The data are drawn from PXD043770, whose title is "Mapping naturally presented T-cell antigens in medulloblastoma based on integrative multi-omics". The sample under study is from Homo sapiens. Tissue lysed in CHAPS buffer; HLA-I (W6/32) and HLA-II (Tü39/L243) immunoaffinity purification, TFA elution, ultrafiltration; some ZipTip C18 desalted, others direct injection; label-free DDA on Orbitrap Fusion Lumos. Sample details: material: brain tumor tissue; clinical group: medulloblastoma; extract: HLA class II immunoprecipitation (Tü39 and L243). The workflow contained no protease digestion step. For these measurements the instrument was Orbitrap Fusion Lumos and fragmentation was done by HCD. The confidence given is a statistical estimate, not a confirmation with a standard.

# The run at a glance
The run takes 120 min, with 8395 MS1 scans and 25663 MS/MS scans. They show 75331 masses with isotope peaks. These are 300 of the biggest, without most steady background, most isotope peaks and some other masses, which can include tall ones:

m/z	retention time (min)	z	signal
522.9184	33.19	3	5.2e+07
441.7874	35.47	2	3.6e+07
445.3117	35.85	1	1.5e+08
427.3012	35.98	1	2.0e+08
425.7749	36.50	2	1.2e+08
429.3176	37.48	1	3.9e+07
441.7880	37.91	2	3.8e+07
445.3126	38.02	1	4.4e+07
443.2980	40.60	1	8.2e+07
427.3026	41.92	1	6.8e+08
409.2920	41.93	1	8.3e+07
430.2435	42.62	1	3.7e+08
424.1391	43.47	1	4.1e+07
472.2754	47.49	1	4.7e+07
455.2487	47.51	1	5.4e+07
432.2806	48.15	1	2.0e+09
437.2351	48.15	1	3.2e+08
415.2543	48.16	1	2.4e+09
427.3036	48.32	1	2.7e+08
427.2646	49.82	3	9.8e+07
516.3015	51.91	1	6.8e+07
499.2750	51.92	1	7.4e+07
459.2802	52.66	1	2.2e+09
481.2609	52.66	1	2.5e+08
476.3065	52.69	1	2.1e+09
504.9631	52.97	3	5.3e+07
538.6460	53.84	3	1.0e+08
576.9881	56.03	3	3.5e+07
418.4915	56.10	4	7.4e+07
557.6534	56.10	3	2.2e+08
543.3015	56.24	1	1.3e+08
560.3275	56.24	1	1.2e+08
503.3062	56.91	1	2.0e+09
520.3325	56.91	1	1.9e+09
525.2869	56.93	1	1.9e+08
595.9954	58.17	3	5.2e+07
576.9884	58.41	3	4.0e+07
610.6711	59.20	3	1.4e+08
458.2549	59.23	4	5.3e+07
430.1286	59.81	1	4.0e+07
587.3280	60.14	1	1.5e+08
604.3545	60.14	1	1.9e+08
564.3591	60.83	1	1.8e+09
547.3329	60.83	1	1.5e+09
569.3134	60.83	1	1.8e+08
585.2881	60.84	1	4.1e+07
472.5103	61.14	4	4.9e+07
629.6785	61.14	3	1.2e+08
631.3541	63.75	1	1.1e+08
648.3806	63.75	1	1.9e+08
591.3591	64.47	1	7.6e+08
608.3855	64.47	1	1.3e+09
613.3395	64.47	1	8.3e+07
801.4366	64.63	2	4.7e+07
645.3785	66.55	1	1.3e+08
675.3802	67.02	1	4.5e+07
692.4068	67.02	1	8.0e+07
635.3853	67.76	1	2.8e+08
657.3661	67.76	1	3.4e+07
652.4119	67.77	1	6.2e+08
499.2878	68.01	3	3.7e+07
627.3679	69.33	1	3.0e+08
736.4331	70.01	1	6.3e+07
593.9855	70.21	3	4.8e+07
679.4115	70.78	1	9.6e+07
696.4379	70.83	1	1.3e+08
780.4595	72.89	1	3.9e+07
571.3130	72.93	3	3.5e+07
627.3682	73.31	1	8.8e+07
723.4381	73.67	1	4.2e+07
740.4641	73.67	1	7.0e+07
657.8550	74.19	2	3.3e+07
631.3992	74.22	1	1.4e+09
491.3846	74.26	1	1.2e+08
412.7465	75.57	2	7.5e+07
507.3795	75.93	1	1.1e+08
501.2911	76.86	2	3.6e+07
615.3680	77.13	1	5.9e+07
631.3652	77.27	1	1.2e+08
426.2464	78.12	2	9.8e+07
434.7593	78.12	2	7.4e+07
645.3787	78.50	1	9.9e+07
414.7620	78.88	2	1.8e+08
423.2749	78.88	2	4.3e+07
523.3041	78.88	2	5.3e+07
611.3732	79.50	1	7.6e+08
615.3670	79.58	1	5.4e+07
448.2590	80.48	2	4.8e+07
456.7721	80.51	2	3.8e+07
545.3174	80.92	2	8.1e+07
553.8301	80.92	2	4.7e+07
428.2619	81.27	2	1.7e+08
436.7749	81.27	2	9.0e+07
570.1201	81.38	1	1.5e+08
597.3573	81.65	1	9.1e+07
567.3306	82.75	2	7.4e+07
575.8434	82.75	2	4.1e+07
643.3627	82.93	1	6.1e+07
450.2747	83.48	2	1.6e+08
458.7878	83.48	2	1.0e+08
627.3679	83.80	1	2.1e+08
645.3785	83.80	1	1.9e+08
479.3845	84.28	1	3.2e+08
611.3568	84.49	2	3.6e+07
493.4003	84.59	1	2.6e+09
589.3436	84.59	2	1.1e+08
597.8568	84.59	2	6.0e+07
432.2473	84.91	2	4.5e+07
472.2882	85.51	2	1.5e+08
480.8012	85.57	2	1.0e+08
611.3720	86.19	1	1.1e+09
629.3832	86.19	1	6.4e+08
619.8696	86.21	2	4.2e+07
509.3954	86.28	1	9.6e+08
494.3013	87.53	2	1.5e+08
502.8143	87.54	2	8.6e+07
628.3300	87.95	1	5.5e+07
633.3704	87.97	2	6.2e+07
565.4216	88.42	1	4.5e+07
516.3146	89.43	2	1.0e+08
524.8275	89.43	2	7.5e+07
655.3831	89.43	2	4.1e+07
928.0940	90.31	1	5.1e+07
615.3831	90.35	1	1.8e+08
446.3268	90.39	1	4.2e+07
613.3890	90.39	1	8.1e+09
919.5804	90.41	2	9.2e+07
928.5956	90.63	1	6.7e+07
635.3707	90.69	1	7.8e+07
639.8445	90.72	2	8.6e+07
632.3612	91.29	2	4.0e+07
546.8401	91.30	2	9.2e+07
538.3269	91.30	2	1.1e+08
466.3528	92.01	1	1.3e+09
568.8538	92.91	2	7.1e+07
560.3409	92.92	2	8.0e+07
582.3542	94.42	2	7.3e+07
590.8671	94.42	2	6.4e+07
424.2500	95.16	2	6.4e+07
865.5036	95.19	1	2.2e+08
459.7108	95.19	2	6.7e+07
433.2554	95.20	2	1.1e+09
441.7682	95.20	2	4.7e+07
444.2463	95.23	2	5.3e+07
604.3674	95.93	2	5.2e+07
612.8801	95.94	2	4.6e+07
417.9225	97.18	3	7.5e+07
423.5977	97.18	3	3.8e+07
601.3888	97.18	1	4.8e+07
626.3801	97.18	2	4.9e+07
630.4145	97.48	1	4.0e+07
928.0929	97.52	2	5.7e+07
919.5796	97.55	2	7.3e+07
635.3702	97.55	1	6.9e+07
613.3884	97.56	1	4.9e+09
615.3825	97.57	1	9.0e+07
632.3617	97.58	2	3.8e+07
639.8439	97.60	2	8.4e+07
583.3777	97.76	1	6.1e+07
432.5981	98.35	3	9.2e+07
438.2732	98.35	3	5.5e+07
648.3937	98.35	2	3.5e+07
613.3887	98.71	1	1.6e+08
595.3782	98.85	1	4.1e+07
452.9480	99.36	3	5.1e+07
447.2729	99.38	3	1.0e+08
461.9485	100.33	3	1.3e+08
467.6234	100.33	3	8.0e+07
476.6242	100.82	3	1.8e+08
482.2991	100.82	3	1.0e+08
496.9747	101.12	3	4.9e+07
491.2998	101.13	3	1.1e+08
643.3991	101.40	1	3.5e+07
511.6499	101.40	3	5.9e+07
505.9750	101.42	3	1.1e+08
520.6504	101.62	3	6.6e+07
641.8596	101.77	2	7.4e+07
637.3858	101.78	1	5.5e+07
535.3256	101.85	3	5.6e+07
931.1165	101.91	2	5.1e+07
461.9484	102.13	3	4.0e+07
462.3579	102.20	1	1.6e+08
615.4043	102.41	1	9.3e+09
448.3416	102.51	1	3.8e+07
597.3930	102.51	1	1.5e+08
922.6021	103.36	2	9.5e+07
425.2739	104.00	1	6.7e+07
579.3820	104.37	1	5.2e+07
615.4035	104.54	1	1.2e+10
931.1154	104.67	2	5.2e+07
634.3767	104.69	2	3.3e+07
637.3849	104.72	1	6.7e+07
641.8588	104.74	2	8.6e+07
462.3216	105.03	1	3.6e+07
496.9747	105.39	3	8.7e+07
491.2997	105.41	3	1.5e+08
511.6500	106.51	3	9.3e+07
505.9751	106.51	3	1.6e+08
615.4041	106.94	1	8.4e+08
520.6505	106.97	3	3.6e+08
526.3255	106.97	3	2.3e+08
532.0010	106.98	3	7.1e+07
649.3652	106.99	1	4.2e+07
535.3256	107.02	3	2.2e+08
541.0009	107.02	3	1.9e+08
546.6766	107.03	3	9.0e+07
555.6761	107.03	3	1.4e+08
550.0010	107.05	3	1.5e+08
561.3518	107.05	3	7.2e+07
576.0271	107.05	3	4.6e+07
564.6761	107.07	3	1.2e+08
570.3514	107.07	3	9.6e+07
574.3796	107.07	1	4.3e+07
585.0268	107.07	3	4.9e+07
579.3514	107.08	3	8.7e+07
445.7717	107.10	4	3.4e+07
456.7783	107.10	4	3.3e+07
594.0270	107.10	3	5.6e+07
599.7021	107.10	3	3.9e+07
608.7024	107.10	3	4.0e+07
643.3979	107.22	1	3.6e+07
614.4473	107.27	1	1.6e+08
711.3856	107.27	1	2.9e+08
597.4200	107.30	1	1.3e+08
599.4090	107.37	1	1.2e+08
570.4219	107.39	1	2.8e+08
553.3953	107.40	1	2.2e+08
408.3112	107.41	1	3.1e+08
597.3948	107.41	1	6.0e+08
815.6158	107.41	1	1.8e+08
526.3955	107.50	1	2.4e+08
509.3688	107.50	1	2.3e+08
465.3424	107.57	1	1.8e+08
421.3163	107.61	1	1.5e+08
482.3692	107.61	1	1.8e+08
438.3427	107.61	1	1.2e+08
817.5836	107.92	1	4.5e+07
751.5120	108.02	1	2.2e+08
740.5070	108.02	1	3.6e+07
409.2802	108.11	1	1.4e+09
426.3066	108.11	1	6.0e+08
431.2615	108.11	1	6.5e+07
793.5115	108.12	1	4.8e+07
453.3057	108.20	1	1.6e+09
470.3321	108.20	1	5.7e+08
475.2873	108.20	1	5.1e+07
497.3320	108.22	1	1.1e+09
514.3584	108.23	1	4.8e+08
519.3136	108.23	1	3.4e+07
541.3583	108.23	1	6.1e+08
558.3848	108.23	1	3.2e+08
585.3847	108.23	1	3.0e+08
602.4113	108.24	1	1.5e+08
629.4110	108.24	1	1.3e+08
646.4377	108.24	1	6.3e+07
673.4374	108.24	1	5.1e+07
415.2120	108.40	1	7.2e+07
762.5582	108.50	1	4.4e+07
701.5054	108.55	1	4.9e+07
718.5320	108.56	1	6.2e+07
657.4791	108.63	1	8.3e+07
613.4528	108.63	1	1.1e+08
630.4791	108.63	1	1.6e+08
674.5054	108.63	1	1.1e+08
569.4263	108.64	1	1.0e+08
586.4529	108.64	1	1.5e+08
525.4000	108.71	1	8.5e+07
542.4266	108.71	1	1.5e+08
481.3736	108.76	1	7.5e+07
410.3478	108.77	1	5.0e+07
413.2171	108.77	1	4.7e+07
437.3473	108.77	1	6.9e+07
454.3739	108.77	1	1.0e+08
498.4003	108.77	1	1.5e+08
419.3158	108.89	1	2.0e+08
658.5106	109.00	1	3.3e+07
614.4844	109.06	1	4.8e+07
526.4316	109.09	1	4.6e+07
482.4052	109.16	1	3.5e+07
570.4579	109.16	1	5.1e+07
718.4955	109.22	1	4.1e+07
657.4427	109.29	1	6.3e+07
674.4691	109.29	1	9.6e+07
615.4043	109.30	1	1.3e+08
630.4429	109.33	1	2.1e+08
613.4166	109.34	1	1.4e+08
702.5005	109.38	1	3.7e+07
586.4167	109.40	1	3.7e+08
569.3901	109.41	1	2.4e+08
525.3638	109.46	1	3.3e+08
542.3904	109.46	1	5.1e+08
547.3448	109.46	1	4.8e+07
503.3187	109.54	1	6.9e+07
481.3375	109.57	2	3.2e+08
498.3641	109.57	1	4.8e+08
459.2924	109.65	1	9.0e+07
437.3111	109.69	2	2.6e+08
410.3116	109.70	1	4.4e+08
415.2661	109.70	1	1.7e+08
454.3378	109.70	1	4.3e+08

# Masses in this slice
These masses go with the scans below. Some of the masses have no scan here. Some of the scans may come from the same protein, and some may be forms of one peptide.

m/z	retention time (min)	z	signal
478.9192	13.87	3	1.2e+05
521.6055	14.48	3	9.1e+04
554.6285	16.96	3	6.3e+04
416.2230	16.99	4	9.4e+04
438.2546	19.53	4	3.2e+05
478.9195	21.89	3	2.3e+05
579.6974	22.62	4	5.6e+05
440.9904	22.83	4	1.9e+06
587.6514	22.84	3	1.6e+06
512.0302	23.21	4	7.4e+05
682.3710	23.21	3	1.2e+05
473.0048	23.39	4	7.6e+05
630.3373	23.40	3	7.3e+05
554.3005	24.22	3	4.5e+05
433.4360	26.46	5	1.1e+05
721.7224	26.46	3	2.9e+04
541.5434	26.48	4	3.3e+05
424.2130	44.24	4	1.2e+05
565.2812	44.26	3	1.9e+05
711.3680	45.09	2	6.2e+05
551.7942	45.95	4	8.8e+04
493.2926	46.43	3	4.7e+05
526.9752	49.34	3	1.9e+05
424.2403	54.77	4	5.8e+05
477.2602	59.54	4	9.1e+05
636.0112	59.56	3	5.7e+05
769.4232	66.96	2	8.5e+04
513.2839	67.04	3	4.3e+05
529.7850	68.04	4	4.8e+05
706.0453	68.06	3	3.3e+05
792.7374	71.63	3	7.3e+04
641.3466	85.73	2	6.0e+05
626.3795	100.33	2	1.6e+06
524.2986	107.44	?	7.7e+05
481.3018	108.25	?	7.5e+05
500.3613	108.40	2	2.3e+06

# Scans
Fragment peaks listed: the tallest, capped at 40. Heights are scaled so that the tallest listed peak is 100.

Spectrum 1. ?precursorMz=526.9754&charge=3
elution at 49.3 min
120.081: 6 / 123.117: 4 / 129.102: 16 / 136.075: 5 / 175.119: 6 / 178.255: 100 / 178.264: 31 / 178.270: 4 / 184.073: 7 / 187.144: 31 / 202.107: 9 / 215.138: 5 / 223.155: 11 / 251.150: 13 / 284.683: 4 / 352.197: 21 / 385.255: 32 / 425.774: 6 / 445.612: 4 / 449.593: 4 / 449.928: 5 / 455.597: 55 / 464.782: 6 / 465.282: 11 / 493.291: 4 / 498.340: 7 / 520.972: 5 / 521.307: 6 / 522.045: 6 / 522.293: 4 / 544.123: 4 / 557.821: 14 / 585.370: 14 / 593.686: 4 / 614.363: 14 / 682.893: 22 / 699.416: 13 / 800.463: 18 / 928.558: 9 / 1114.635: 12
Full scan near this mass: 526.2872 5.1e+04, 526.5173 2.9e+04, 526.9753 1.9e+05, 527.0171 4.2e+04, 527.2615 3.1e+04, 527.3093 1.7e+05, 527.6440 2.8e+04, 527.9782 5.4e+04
Interpretation: TLHIWKTNSLPLR - 0.75; alternatively TIHIWKTNSLPLR - 0.20
Leucine and isoleucine cannot be told apart here.
Fragment matches for the first candidate: y11^3 455.60 | y3 385.26 | a2 187.14 | y11^2 682.89 | b3 352.20 | y7 800.46 | y10^2 614.36 | y9^2 557.82 | y5 585.37 | int LH 251.15 | y6 699.42 | y9 1114.64 | b4 465.28 | int LH-28 223.16 | y8 928.56 | y4 498.34 | p-18^3 isotope 521.31 | y1 175.12 | y8^2 464.78 | b2 215.14 | p-18^3 520.97 | y12^3 493.29

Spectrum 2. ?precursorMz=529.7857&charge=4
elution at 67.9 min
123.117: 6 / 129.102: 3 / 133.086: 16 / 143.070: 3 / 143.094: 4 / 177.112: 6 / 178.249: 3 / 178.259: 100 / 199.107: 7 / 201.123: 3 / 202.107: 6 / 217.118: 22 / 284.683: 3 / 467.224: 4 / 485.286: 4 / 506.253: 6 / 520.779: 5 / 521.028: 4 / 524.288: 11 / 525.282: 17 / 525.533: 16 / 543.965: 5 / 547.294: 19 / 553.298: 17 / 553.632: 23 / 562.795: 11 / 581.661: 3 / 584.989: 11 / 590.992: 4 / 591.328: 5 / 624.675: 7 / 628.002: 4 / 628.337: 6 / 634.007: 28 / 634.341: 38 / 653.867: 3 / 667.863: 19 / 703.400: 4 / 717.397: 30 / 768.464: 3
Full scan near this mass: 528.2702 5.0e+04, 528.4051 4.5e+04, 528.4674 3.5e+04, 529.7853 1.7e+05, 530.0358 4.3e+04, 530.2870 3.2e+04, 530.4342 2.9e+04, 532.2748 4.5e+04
Interpretation: SRDRFSYVLPLVHSLEPT - 0.90
Fragment matches: b16^3 isotope 634.34 | b12^2 717.40 | b16^3 634.01 | b14^3 isotope 553.63 | y2 217.12 | b11^2 667.86 | b14^3 553.30 | p-18^4 525.28 | p-17^4 525.53 | b13^3 524.29 | b9^2 562.80 | y2-18 199.11 | b8^2 506.25 | b15^3 isotope 591.33 | int HSLE 467.22 | b15^3 590.99

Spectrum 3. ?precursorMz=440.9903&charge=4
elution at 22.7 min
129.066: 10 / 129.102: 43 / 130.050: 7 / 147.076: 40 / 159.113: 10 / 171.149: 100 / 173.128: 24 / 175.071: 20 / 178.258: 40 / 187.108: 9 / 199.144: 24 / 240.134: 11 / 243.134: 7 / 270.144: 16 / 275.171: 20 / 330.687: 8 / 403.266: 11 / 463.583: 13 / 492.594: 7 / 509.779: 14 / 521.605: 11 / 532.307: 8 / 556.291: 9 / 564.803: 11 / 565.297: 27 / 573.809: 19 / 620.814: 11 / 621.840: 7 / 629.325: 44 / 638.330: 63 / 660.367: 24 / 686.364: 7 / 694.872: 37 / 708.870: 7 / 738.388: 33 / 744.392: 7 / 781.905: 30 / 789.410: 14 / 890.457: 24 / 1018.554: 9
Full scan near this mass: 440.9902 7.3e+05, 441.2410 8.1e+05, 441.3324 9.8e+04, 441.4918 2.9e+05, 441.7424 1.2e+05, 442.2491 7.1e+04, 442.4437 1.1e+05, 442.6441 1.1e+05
Interpretation: VVSSIEQKTEGAEKKQ - 0.99
Fragment matches: a2 171.15 | y11^2 638.33 | y11-18^2 629.33 | y1 147.08 | y12^2 694.87 | y13^2 738.39 | y14^2 781.91 | y10-17^2 565.30 | y6 660.37 | y8 890.46 | b2 199.14 | int SS 175.07 | y2 275.17 | y10^2 573.81 | y9^2 509.78 | y7 789.41 | y12^3 463.58 | y10-18^2 564.80 | y14^3 521.61 | y3 403.27 | y1-18 129.07 | int VS-28 159.11 | int VS 187.11 | y9 1018.55 | y6^2 330.69 | y4 532.31 | y1-17 130.05 | y13^3 492.59 | y12-17^2 686.36 | int IE 243.13

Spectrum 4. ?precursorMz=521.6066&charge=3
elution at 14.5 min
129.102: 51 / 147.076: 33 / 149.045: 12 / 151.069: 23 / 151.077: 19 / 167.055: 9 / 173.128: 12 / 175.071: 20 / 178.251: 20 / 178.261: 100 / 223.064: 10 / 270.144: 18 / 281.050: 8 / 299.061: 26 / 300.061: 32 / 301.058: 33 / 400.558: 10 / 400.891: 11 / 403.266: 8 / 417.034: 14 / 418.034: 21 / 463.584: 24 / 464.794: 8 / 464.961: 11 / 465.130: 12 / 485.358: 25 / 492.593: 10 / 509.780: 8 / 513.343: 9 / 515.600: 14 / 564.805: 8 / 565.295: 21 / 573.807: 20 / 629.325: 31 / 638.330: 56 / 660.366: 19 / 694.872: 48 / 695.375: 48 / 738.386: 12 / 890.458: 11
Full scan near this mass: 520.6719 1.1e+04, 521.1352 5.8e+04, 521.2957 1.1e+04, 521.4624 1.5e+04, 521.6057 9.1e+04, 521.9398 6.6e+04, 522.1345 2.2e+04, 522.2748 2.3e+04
Against scan 3, this peptide measures about 198.13 Da lighter. Recurring here: scan 3's y8, y9^2, y10^2, y11^2, y12^2, y12^3, y13^2 and y13^3.
Interpretation: SSIEQKTEGAEKKQ - 0.99
Fragment matches: y11^2 638.33 | y12^2 isotope 695.38 | y12^2 694.87 | y1 147.08 | y11-18^2 629.33 | y12^3 463.58 | y10-17^2 565.30 | y10^2 573.81 | b2 175.07 | y6 660.37 | b3-18 270.14 | p-18^3 515.60 | y13^2 738.39 | y8 890.46 | y13^3 492.59 | y10-18^2 564.81 | y9^2 509.78 | y3 403.27

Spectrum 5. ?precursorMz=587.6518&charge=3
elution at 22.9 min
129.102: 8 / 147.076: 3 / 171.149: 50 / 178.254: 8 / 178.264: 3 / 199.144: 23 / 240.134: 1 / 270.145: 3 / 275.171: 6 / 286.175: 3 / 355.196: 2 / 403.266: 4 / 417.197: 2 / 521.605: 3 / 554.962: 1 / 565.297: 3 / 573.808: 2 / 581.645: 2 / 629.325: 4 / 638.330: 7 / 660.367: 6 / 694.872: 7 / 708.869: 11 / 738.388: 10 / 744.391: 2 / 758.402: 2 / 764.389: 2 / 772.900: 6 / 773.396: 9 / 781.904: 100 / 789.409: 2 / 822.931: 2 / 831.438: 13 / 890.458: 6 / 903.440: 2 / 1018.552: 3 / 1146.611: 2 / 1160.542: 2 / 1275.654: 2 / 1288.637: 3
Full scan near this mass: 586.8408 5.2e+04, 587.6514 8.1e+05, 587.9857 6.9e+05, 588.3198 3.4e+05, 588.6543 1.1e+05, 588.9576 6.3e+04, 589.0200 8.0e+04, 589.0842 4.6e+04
Same neutral mass as scan 3, at another charge and at about the same time. The peaks in common include that scan's y8, y9, y10^2, y11^2, y12^2, y13^2, y14^2 and y14^3.
Interpretation: VVSSIEQKTEGAEKKQ - 0.99
Fragment matches: y14^2 781.90 | a2 171.15 | b2 199.14 | y15^2 831.44 | y13^2 738.39 | y14-17^2 773.40 | y11^2 638.33 | y12^2 694.87 | y14-18^2 772.90 | y8 890.46 | y6 660.37 | y2 275.17 | y3 403.27 | y11-18^2 629.33 | y9 1018.55 | y10-17^2 565.30 | b3 286.18 | y14^3 521.61 | y1 147.08 | y7 789.41 | y10^2 573.81 | b4-18 355.20 | int SSIE 417.20 | y11 1275.65 | p-18^3 581.65 | y10 1146.61 | y15-17^2 822.93

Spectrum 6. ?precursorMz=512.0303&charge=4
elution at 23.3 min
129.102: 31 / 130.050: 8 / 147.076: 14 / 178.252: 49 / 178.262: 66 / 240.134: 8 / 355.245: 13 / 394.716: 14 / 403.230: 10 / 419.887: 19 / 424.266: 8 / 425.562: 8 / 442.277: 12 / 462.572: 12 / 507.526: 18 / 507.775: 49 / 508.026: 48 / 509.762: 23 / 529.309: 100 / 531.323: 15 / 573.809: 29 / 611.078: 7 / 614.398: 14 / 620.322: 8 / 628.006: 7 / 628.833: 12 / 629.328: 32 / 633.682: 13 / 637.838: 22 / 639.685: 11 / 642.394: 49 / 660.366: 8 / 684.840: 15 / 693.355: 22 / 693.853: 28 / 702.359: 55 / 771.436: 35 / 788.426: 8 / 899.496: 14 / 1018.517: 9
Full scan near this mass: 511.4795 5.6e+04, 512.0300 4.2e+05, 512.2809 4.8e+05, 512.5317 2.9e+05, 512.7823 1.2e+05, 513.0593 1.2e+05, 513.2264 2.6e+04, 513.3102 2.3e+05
Interpretation: RVVSSIEQKTEGAEKKQQ - 0.99
Fragment matches: b5 529.31 | y12^2 702.36 | b6 642.39 | p-17^4 507.78 | p-17^4 isotope 508.03 | b7 771.44 | y11-17^2 629.33 | y10^2 573.81 | y12-17^2 693.85 | y9^2 509.76 | y11^2 637.84 | y12-18^2 693.36 | p-18^4 507.53 | y4 531.32 | a6 614.40 | y7^2 394.72 | y1 147.08 | b8 899.50 | b3 355.25 | b17^3 633.68 | b4 442.28 | y11-18^2 628.83 | y3 403.23 | y9 1018.52 | y7 788.43 | y1-17 130.05 | y5 660.37 | b4-18 424.27 | y11^3 425.56

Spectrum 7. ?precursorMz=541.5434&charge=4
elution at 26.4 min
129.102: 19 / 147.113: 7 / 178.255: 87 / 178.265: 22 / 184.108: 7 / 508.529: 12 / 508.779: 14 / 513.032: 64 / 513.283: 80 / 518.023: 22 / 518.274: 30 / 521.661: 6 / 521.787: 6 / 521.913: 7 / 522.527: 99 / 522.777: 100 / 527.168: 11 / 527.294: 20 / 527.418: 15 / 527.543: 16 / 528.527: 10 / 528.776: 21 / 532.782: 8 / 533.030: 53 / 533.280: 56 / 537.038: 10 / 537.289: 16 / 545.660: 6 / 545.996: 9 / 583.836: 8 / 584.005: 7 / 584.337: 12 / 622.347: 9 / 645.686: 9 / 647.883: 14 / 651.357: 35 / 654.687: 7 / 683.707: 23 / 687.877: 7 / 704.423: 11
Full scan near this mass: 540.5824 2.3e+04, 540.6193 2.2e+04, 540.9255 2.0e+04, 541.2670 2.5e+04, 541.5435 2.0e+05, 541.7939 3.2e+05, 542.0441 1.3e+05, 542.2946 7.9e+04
Interpretation: NPSDDNILKIKQGAKEQHK - 0.99
Fragment matches: y18^4 isotope 513.28 | y18^4 513.03 | y17^3 651.36 | y18^3 683.71 | y9^2 527.29 | y1-18 129.10 | p-17^4 537.29 | y11^2 647.88 | y15^3 isotope 584.34 | y12^2 704.42 | p-18^4 537.04 | y14^3 isotope 546.00 | y16^3 622.35 | y10^2 583.84 | y15^3 584.01 | a2 184.11 | y1 147.11 | y14^3 545.66

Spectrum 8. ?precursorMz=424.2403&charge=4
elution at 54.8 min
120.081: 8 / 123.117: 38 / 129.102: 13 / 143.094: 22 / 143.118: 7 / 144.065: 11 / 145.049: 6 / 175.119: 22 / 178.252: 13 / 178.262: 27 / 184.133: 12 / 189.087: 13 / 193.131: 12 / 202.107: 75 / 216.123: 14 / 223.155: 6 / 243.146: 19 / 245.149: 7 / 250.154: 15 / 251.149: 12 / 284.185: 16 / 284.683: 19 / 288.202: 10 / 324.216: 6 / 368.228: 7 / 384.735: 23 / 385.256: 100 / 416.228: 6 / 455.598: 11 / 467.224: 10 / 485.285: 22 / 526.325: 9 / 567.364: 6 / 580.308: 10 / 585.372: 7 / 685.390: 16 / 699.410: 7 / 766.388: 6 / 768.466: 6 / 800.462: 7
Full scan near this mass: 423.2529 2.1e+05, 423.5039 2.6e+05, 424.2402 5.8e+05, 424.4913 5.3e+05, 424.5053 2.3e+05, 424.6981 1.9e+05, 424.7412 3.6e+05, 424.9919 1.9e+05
Interpretation: DTLHIWKTNSLPLR - 0.75; alternatively DTIHIWKTNSLPLR - 0.20
Leucine and isoleucine cannot be told apart here.
Fragment matches for the first candidate: y3 385.26 | y1 175.12 | y5-18^2 284.19 | a2 189.09 | y3^2 193.13 | y11^3 455.60 | y2 288.20 | b4 467.22 | b5 580.31 | y6 699.41 | y7 800.46 | y5 585.37 | y3-17 368.23 | int WKT 416.23 | b6 766.39 | y5-18 567.36

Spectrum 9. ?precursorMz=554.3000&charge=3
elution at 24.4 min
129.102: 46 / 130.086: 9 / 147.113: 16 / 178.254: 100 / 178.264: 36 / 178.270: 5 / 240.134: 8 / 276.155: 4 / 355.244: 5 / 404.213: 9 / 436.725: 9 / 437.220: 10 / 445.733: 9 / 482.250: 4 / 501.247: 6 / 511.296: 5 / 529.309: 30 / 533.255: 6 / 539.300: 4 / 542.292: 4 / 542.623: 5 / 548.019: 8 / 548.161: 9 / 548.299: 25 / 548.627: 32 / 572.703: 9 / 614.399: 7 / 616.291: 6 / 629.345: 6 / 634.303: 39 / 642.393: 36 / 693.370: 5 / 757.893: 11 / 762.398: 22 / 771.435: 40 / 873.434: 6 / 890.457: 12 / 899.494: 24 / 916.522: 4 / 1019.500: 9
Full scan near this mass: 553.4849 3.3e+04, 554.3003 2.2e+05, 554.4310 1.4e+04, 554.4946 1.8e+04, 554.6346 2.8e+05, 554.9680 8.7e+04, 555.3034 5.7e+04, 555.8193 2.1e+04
Against scan 6, this peptide measures about 384.21 Da lighter. The peaks in common include scan 6's b3, b5, b6, b7 and b8. Shifted by that mass, divided by the ion's charge: scan 6's y4 to 147.11 (y1 here), y5 to 276.16 (y2 here), y7 to 404.21 (y4 here), y9 to 634.30 (y6 here), y11^2 to 445.73 (y8^2 here).
Interpretation: RVVSSIEQKTEGAEK - 0.99
Fragment matches: y1-18 129.10 | b7 771.44 | y6 634.30 | b6 642.39 | p-17^3 548.63 | b5 529.31 | p-18^3 548.30 | b8 899.49 | y7 762.40 | y1 147.11 | y8 890.46 | b14^2 757.89 | y8-17^2 437.22 | y1-17 130.09 | y4 404.21 | y8^2 445.73 | y9 1019.50 | y8-18^2 436.73 | a6 614.40 | b11^2 629.35 | y8-17 873.43 | y6-18 616.29 | y5 533.26 | y9-18^2 501.25 | b5-18 511.30 | b13^2 693.37 | b3 355.24 | y2 276.16

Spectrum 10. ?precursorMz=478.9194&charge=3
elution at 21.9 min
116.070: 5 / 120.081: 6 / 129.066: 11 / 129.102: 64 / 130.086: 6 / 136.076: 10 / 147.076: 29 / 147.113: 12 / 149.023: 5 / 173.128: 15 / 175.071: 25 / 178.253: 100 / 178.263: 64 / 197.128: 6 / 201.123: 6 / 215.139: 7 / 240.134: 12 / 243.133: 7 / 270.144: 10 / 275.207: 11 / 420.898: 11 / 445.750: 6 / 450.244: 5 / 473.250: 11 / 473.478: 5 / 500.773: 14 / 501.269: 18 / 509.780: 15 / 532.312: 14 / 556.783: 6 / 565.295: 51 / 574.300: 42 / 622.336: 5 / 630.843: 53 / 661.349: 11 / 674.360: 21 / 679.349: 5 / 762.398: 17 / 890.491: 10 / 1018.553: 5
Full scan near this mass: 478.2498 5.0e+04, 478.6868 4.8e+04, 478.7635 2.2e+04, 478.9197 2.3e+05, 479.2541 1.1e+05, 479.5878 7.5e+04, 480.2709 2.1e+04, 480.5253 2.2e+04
Compared with scan 4, the neutral mass is about 128.06 Da lighter. The peaks in common include scan 4's b2. Moved by the same mass, divided by the ion's charge: that scan's y3 to 275.21 (y2 here), y6 to 532.31 (y5 here), y8 to 762.40 (y7 here), y9^2 to 445.75 (y8^2 here), y10^2 to 509.78 (y9^2 here).
Interpretation: SSIEQKTEGAEKK - 0.99
Fragment matches: y1-18 129.10 | y11^2 630.84 | y10-18^2 565.30 | y10^2 574.30 | a2 147.08 | b2 175.07 | y12^2 674.36 | y9-17^2 501.27 | y7 762.40 | y9^2 509.78 | int SI-28 173.13 | y9-18^2 500.77 | y5 532.31 | y1 147.11 | y2 275.21 | int GA 129.07 | y6 661.35 | y11^3 420.90 | y8 890.49 | b3-18 270.14 | int IE-28 215.14 | int IE 243.13 | y8^2 445.75 | int SI 201.12 | y1-17 130.09 | y9 1018.55

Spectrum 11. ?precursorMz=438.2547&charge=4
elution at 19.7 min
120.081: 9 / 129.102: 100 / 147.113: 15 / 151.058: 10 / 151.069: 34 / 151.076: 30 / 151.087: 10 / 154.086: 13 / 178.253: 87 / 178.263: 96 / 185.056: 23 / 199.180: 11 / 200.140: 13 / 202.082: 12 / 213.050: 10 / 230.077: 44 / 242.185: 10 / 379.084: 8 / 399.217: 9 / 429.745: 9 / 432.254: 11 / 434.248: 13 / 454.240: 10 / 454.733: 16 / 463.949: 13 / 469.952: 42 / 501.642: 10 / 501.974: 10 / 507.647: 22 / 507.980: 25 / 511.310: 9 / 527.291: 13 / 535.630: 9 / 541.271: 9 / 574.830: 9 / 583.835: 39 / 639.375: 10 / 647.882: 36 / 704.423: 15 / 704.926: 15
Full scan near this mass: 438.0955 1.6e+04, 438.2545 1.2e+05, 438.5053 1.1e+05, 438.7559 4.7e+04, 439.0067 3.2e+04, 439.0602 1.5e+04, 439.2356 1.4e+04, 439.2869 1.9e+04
Relative to scan 7, this peptide measures about 413.15 Da lighter. The peaks in common include that scan's y1, y9^2, y10^2, y11^2 and y12^2.
Interpretation: DNILKIKQGAKEQHK - 0.99
Fragment matches: y1-18 129.10 | b2 230.08 | y12^3 469.95 | y10^2 583.84 | y11^2 647.88 | y13^3 isotope 507.98 | y13^3 507.65 | y8-17^2 454.73 | y12^2 isotope 704.93 | y1 147.11 | y12^2 704.42 | y9^2 527.29 | a2 202.08 | y11^3 432.25 | y8-18^2 454.24 | b2-17 213.05 | y4 541.27 | y10-18^2 574.83 | y7^2 399.22

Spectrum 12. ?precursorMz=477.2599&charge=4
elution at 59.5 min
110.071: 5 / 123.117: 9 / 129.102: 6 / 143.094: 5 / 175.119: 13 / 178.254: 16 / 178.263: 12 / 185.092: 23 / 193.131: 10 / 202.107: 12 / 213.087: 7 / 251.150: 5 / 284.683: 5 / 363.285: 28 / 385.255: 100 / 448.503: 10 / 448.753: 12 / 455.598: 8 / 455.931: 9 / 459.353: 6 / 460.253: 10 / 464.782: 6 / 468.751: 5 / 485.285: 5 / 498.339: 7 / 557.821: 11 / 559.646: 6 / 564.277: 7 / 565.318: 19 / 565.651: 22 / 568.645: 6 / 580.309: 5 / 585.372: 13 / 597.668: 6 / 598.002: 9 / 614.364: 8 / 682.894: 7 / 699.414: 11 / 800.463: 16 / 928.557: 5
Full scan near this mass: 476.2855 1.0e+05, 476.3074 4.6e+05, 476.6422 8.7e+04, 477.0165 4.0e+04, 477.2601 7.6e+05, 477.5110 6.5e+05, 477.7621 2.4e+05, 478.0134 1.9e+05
Interpretation: DPDTLHIWKTNSLPLR - 0.99
Fragment matches: y3 385.26 | a2 185.09 | y14^3 isotope 565.65 | y14^3 565.32 | y7 800.46 | y1 175.12 | y5 585.37 | y15^4 isotope 448.75 | y9^2 557.82 | y6 699.41 | y3^2 193.13 | y15^4 448.50 | y11^3 isotope 455.93 | y15^3 isotope 598.00 | y10^2 614.36 | y11^3 455.60 | y11^2 682.89 | b2 213.09 | y4 498.34 | int PDTLH 564.28 | y8^2 464.78 | y15^3 597.67 | immonium H 110.07 | y8 928.56 | int LH 251.15

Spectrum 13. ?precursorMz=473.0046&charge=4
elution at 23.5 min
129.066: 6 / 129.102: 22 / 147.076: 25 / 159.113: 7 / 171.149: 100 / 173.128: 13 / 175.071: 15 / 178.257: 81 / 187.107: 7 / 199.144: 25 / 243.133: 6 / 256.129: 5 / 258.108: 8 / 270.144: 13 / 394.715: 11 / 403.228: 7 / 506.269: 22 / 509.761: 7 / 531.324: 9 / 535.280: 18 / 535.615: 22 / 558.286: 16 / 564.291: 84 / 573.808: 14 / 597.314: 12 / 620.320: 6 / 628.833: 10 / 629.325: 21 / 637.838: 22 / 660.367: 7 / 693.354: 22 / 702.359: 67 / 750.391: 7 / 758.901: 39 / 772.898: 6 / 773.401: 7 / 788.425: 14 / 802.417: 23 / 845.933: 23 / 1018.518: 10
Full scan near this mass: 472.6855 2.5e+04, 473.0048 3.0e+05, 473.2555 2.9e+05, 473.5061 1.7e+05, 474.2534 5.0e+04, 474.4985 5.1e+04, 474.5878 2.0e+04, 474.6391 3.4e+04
Against scan 5, this peptide measures about 128.06 Da heavier. Shared peaks include that scan's b2 and y1. Shifted by that mass, divided by the ion's charge: scan 5's y2 to 403.23 (y3 here), y3 to 531.32 (y4 here), y6 to 788.43 (y7 here), y8 to 1018.52 (y9 here), y10^2 to 637.84 (y11^2 here).
Interpretation: VVSSIEQKTEGAEKKQQ - 0.99
Fragment matches: a2 171.15 | y15^3 564.29 | y12^2 702.36 | y13^2 758.90 | y1 147.08 | b2 199.14 | y14^2 802.42 | y15^2 845.93 | y12-18^2 693.35 | y11^2 637.84 | y13^3 506.27 | y14^3 isotope 535.62 | y11-17^2 629.33 | y14^3 535.28 | int SS 175.07 | y10^2 573.81 | y7 788.43 | y16^3 597.31 | y7^2 394.72 | y11-18^2 628.83 | y9 1018.52 | y4 531.32 | y2-17 258.11 | int VS-28 159.11 | y5 660.37 | int VS 187.11 | y9^2 509.76 | y3 403.23 | y13-17^2 750.39 | y1-18 129.07 | int IE 243.13

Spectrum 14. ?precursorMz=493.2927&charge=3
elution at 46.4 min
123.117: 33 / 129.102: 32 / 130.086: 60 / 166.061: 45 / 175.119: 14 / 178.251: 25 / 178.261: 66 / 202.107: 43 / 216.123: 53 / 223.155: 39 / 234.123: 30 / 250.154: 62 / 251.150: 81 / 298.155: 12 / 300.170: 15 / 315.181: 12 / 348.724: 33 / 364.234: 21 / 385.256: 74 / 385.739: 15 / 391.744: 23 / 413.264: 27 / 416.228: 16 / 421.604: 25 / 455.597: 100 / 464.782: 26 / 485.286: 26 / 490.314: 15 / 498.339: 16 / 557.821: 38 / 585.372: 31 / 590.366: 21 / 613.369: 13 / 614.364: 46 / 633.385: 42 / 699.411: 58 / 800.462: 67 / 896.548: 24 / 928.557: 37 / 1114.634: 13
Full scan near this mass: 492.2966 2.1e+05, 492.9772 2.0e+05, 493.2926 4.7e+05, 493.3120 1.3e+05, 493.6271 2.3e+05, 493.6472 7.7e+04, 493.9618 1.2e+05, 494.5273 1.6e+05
Compared with scan 12, the neutral mass is about 428.15 Da lighter. The peaks in common include that scan's y5, y6, y7, y8, y8^2, y9^2, y10^2 and y11^3.
Interpretation: LHIWKTNSLPLR - 0.75; alternatively IHIWKTNSLPLR - 0.20
Leucine and isoleucine cannot be told apart here.
Fragment matches for the first candidate: y11^3 455.60 | b2 251.15 | y3 385.26 | y7 800.46 | y6 699.41 | y10^2 614.36 | a2 223.16 | y9^2 557.82 | y8 928.56 | y5 585.37 | y8^2 464.78 | b3 364.23 | int WKT 416.23 | y4 498.34 | y1 175.12 | y9 1114.63

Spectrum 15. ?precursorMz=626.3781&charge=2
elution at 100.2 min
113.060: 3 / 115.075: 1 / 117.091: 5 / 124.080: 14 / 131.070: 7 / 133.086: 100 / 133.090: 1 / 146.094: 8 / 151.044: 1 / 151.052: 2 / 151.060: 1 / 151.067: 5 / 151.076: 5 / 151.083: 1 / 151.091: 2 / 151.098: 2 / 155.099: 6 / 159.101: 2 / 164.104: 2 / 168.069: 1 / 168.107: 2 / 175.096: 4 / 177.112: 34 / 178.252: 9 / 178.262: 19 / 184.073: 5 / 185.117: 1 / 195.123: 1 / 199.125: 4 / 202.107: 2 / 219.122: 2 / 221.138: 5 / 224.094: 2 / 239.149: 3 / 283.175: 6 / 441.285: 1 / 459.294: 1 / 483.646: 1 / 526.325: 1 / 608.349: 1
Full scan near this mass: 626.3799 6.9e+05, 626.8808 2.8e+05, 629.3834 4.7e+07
Interpretation: unassigned

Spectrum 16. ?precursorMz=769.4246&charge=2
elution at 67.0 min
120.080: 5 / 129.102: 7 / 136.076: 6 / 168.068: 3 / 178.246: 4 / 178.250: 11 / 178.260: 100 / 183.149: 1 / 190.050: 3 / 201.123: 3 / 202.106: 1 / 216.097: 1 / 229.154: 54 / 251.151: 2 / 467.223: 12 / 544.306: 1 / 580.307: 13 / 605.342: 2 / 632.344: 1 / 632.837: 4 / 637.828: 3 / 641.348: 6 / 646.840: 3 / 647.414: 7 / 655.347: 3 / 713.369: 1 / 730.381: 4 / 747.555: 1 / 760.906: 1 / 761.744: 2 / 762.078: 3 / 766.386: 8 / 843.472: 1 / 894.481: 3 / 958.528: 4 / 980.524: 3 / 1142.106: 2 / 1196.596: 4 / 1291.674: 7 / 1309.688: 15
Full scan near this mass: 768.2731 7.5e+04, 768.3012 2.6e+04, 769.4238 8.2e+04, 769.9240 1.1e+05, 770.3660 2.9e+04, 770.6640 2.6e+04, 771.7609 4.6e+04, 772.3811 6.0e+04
Interpretation: DTLHIWKTNSLPL - 0.75; alternatively DTIHIWKTNSLPL - 0.20
Leucine and isoleucine cannot be told apart here.
Fragment matches for the first candidate: y2 229.15 | b11 1309.69 | b5 580.31 | b4 467.22 | b6 766.39 | b11-18 1291.67 | y8 958.53 | b10 1196.60 | b7 894.48 | b11-17^2 646.84 | b11^2 655.35 | p-17^2 760.91

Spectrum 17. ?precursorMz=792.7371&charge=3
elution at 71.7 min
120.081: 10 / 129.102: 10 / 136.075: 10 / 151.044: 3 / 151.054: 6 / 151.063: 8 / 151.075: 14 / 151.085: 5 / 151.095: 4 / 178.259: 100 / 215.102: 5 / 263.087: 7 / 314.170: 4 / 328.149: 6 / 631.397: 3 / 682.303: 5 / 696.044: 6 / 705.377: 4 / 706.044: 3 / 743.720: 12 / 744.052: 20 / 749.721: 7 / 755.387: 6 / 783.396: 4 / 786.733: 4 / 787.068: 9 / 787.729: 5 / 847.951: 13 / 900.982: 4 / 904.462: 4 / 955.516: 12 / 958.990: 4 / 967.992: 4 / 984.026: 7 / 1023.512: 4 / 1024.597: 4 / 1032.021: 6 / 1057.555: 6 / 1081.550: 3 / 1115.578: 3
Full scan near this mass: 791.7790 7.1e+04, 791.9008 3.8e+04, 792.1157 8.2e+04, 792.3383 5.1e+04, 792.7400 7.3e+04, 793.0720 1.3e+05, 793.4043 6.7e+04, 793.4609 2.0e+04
Interpretation: (ac)-ATVQQLEGRWRLVDSKGFDE - 0.90
Fragment matches: b14^2 847.95 | b16^2 955.52 | immonium F 120.08 | p-17^3 787.07 | b17^2 984.03 | y2 263.09 | b18^2 1057.56 | y17^2 1032.02 | b2 215.10 | y6 682.30 | b3 314.17 | p-18^3 786.73 | y16-18^2 958.99 | y17-17^2 1023.51 | y16^2 967.99 | y18^2 1081.55

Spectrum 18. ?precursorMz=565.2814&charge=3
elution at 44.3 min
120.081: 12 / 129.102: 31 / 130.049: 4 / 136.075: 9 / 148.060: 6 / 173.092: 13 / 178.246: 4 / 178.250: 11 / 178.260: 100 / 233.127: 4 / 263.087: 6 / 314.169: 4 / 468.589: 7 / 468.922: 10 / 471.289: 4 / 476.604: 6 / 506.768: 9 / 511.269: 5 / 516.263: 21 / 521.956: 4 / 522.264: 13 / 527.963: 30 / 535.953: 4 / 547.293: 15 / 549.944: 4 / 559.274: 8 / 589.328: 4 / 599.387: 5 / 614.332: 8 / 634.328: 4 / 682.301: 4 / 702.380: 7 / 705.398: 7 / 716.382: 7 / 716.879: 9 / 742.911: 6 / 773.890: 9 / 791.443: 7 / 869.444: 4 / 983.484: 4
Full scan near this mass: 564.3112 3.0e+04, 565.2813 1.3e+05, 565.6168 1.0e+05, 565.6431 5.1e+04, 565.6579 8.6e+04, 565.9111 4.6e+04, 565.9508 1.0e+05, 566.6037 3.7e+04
Compared with scan 17, the neutral mass is about 682.37 Da lighter. Recurring here: that scan's y2 and y6. Moved by the same mass, divided by the ion's charge: that scan's b14^2 to 506.77 (b8^2 here), b16^2 to 614.33 (b10^2 here), b18^2 to 716.38 (b12^2 here).
Interpretation: EGRWRLVDSKGFDE - 0.90
Fragment matches: y13^3 522.26 | immonium F 120.08 | b8^2 506.77 | b13^2 773.89 | b12^2 isotope 716.88 | b10^2 614.33 | p-18^3 559.27 | b12^2 716.38 | y1 148.06 | y2 263.09 | y1-18 130.05 | y6 682.30 | b11-17^2 634.33

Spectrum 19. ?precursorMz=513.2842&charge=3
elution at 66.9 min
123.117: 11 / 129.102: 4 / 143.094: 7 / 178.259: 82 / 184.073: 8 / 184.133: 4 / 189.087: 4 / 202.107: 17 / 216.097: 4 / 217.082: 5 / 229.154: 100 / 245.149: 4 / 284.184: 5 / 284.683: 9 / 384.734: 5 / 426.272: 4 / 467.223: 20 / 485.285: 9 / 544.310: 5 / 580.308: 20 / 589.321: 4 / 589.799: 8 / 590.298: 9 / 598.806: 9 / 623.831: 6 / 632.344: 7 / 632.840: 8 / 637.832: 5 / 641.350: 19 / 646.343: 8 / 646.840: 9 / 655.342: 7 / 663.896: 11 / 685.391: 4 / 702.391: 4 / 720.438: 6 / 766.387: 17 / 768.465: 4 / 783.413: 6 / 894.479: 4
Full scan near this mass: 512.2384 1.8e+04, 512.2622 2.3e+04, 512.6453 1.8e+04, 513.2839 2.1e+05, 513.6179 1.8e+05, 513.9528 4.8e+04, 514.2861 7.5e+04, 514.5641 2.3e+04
Interpretation: DTLHIWKTNSLPL - 0.75; alternatively DTIHIWKTNSLPL - 0.20
Leucine and isoleucine cannot be told apart here.
Fragment matches for the first candidate: y2 229.15 | b5 580.31 | b4 467.22 | b6 766.39 | b10^2 598.81 | b11-17^2 646.84 | b10-17^2 590.30 | b10-18^2 589.80 | b11-18^2 646.34 | b11^2 655.34 | b2 217.08 | int TN 216.10 | a2 189.09 | b7 894.48

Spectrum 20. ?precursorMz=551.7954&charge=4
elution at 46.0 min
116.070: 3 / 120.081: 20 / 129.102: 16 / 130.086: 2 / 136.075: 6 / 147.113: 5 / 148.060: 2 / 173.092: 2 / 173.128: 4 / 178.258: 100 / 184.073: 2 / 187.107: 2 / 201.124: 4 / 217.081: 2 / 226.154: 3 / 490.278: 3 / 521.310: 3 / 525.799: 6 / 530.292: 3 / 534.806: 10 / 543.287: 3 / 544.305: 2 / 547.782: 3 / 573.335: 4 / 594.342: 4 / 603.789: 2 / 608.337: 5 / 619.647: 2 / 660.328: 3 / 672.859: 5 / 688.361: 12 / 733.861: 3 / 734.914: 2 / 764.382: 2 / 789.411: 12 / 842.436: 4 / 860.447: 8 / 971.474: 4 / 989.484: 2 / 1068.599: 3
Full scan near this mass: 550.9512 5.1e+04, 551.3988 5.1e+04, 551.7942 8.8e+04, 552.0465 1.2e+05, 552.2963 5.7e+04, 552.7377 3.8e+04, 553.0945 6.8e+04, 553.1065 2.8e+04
Interpretation: KTVKGPDGLTAFEATDNQAIK - 0.90
Fragment matches: immonium F 120.08 | y1-18 129.10 | y7 789.41 | y6 688.36 | b11^2 534.81 | y8 860.45 | b11-18^2 525.80 | b12^2 608.34 | y1 147.11 | b13^2 672.86 | y8-18 842.44 | y5 573.34 | y9-18 971.47 | b10-18^2 490.28 | b11 1068.60 | y9 989.48 | y1-17 130.09

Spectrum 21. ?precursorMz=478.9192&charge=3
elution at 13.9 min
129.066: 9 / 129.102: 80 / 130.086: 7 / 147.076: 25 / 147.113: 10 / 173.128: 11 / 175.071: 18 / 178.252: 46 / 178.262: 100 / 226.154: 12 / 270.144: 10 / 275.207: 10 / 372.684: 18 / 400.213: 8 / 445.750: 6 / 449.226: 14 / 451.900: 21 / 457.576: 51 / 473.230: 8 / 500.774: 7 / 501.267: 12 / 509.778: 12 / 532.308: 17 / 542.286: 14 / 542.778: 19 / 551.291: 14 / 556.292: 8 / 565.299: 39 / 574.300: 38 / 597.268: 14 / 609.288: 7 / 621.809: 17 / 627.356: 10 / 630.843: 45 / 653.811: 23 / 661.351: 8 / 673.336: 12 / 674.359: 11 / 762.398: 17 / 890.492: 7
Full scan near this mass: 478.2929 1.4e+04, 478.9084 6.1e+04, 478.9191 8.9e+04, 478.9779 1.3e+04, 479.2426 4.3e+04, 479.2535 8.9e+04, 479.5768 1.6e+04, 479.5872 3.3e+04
The same precursor as scan 10, but 8 min earlier. The peaks in common include scan 10's y6, y7, y8, y8^2, y9^2, y10^2, y11^2 and y12^2.
Interpretation: SSIEQKTEGAEKK - 0.99
Fragment matches: y1-18 129.10 | y11^2 630.84 | y10-18^2 565.30 | y10^2 574.30 | a2 147.08 | b2 175.07 | y7 762.40 | y5 532.31 | y9-17^2 501.27 | y9^2 509.78 | y12^2 674.36 | b3-18 270.14 | y2 275.21 | y1 147.11 | y6 661.35 | y8 890.49 | y9-18^2 500.77 | y1-17 130.09 | y8^2 445.75

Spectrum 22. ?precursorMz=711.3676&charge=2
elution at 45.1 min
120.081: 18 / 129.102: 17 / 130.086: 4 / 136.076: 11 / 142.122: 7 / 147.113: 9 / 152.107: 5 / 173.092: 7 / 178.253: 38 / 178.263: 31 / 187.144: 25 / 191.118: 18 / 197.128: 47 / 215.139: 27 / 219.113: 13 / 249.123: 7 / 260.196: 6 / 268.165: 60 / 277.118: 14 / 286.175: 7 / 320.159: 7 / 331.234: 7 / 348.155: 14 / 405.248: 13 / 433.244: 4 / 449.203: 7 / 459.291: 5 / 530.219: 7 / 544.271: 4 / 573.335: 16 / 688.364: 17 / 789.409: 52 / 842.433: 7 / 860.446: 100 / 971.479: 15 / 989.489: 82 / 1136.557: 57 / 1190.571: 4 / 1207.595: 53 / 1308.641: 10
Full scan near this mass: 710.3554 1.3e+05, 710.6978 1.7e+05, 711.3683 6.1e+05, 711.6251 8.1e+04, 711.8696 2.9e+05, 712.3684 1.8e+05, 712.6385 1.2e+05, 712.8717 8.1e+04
Compared with scan 20, the neutral mass is about 782.43 Da lighter. The peaks in common include scan 20's y1, y5, y6, y7, y8 and y9. Shifted by that mass: scan 20's b11 to 286.18 (b3 here).
Interpretation: LTAFEATDNQAIK - 0.99
Fragment matches: y8 860.45 | y9 989.49 | b3-18 268.17 | y10 1136.56 | y11 1207.60 | y7 789.41 | b2-18 197.13 | b2 215.14 | a2 187.14 | immonium F 120.08 | int AF-28 191.12 | y6 688.36 | y1-18 129.10 | y5 573.34 | y9-18 971.48 | int FE 277.12 | int AFE 348.16 | int AF 219.11 | a4 405.25 | y12 1308.64 | y1 147.11 | b3 286.18 | y3 331.23 | int FE-28 249.12 | y8-18 842.43 | int TA 173.09 | int TAF 320.16 | int TAFE 449.20 | y2 260.20 | y4 459.29 | y1-17 130.09 | b5-18 544.27 | b4 433.24 | y11-17 1190.57

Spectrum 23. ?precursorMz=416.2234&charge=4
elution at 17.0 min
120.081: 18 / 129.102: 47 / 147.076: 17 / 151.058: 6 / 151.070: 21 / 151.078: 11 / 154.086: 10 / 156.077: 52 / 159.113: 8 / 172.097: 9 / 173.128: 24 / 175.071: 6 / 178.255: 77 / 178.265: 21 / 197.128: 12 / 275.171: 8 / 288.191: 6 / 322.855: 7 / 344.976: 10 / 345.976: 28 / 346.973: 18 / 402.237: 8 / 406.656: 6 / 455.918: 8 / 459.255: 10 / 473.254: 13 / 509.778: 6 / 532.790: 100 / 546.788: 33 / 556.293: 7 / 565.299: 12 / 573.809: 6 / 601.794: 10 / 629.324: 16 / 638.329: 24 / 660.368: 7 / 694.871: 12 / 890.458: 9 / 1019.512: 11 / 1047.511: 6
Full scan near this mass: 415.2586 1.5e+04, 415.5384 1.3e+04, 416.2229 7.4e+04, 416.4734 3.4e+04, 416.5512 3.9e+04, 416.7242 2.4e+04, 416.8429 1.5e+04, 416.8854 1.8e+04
Relative to scan 4, this peptide measures about 99.07 Da heavier. Shared peaks include that scan's y1, y6, y8, y9^2, y10^2, y11^2 and y12^2.
Interpretation: VSSIEQKTEGAEKKQ - 0.99
Fragment matches: y11^2 638.33 | y1 147.08 | y11-18^2 629.32 | y12^2 694.87 | y10-17^2 565.30 | y8 890.46 | y2 275.17 | a2 159.11 | y6 660.37 | y9^2 509.78 | y10^2 573.81

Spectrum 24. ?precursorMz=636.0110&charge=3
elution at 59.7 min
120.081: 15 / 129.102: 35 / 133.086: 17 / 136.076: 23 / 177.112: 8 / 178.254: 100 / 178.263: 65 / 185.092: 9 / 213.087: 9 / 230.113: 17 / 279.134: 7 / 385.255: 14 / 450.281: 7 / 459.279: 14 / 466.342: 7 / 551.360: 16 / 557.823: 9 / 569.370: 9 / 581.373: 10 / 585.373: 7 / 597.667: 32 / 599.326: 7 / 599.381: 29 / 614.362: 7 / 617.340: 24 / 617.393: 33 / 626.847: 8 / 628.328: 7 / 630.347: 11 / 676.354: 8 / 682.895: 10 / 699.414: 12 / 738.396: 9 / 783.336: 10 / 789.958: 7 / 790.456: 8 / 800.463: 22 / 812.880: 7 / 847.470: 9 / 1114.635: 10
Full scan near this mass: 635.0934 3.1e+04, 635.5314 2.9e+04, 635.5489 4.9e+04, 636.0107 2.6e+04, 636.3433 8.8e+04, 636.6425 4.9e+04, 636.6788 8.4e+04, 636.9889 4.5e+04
Same neutral mass as scan 12, at another charge and at about the same time. Shared peaks include that scan's y3, y5, y6, y7, y9^2, y10^2, y11^2 and y15^3.
Interpretation: DPDTLHIWKTNSLPLR - 0.99
Fragment matches: y15^3 597.67 | y7 800.46 | y3 385.26 | y6 699.41 | y11^2 682.90 | y9 1114.64 | a2 185.09 | y14^2 847.47 | b2 213.09 | y9^2 557.82 | y13^2 isotope 790.46 | y10^2 614.36 | y5 585.37 | y13^2 789.96

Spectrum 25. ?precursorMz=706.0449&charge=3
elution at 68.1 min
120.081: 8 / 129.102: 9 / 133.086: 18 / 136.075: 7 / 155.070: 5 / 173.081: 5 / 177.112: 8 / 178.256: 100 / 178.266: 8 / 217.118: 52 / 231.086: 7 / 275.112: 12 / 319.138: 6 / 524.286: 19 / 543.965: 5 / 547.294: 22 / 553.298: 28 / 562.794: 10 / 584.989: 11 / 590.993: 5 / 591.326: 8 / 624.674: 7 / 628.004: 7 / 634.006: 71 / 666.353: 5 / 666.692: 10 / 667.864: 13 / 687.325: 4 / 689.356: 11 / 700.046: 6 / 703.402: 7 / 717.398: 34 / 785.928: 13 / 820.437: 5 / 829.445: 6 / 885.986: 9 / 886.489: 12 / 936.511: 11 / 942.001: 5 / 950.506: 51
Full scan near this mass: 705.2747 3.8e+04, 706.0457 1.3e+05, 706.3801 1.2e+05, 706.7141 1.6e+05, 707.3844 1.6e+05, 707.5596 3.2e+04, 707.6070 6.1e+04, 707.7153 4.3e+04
The same neutral mass as scan 2, in a different charge state and at about the same time. Shared peaks include scan 2's b9^2, b11^2, b12^2 and y2.
Interpretation: SRDRFSYVLPLVHSLEPT - 0.90
Fragment matches: y2 217.12 | b16^2 950.51 | b12^2 717.40 | b11^2 667.86 | b13^2 785.93 | b15^2 isotope 886.49 | b9^2 562.79 | b15^2 885.99 | immonium F 120.08 | immonium Y 136.08 | b14^2 829.45 | p-18^3 700.05 | b14-18^2 820.44 | b16-17^2 942.00

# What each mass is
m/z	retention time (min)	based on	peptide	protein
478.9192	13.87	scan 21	SSIEQKTEGAEKK	YWHAZ
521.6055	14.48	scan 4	SSIEQKTEGAEKKQ	YWHAZ
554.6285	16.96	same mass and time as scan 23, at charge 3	VSSIEQKTEGAEKKQ	YWHAZ
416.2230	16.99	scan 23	VSSIEQKTEGAEKKQ	YWHAZ
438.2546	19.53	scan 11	DNILKIKQGAKEQHK	PLXND1
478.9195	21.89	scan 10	SSIEQKTEGAEKK	YWHAZ
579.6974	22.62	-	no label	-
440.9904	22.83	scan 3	VVSSIEQKTEGAEKKQ	YWHAZ
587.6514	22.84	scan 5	VVSSIEQKTEGAEKKQ	YWHAZ
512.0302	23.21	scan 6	RVVSSIEQKTEGAEKKQQ	YWHAZ
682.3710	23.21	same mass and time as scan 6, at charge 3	RVVSSIEQKTEGAEKKQQ	YWHAZ
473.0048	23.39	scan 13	VVSSIEQKTEGAEKKQQ	YWHAZ
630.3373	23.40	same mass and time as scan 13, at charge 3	VVSSIEQKTEGAEKKQQ	YWHAZ
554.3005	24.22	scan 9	RVVSSIEQKTEGAEK	YWHAZ
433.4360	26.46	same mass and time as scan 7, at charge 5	NPSDDNILKIKQGAKEQHK	PLXND1
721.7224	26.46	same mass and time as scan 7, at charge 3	NPSDDNILKIKQGAKEQHK	PLXND1
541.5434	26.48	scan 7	NPSDDNILKIKQGAKEQHK	PLXND1
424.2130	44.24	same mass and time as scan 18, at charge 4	EGRWRLVDSKGFDE	FABP5
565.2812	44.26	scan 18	EGRWRLVDSKGFDE	FABP5
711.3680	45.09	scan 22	LTAFEATDNQAIK	MTPN
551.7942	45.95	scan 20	KTVKGPDGLTAFEATDNQAIK	MTPN
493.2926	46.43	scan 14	LHIWKTNSLPLR (I or L uncertain)	PLXND1 (or a close relative)
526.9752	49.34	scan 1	TLHIWKTNSLPLR (I or L uncertain)	PLXND1 (or a close relative)
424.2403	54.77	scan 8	DTLHIWKTNSLPLR (I or L uncertain)	PLXND1 (or a close relative)
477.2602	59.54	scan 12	DPDTLHIWKTNSLPLR	PLXND1
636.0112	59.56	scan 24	DPDTLHIWKTNSLPLR	PLXND1
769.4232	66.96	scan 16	DTLHIWKTNSLPL (I or L uncertain)	PLXND1 (or a close relative)
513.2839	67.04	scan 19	DTLHIWKTNSLPL (I or L uncertain)	PLXND1 (or a close relative)
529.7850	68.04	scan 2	SRDRFSYVLPLVHSLEPT	PLXND1
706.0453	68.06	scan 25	SRDRFSYVLPLVHSLEPT	PLXND1
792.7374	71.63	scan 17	(ac)-ATVQQLEGRWRLVDSKGFDE	FABP5
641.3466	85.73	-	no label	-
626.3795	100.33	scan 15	no label	-
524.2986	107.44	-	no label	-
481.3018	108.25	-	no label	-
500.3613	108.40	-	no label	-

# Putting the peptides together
- Scans 1, 2, 7, 8, 11, 12, 14, 16, 19, 24 and 25: 8 peptides of Plexin-D1 (PLXND1, Q9Y4D7). These scans cover residues 258-276, 972-989 and 1755-1770 of its 1925 residues. 4 of the peptides could also come from a close relative.
- Scans 3, 4, 5, 6, 9, 10, 13, 21 and 23: 7 peptides of 14-3-3 protein zeta/delta (YWHAZ, P63104). These scans cover residues 60-77 of its 245 residues.
- Scans 17 and 18: 2 peptides of Fatty acid-binding protein 5 (FABP5, Q01469). These scans cover residues 2-21 of its 135 residues.
- Scans 20 and 22: 2 peptides of Myotrophin (MTPN, P58546). These scans cover residues 94-114 of its 118 residues.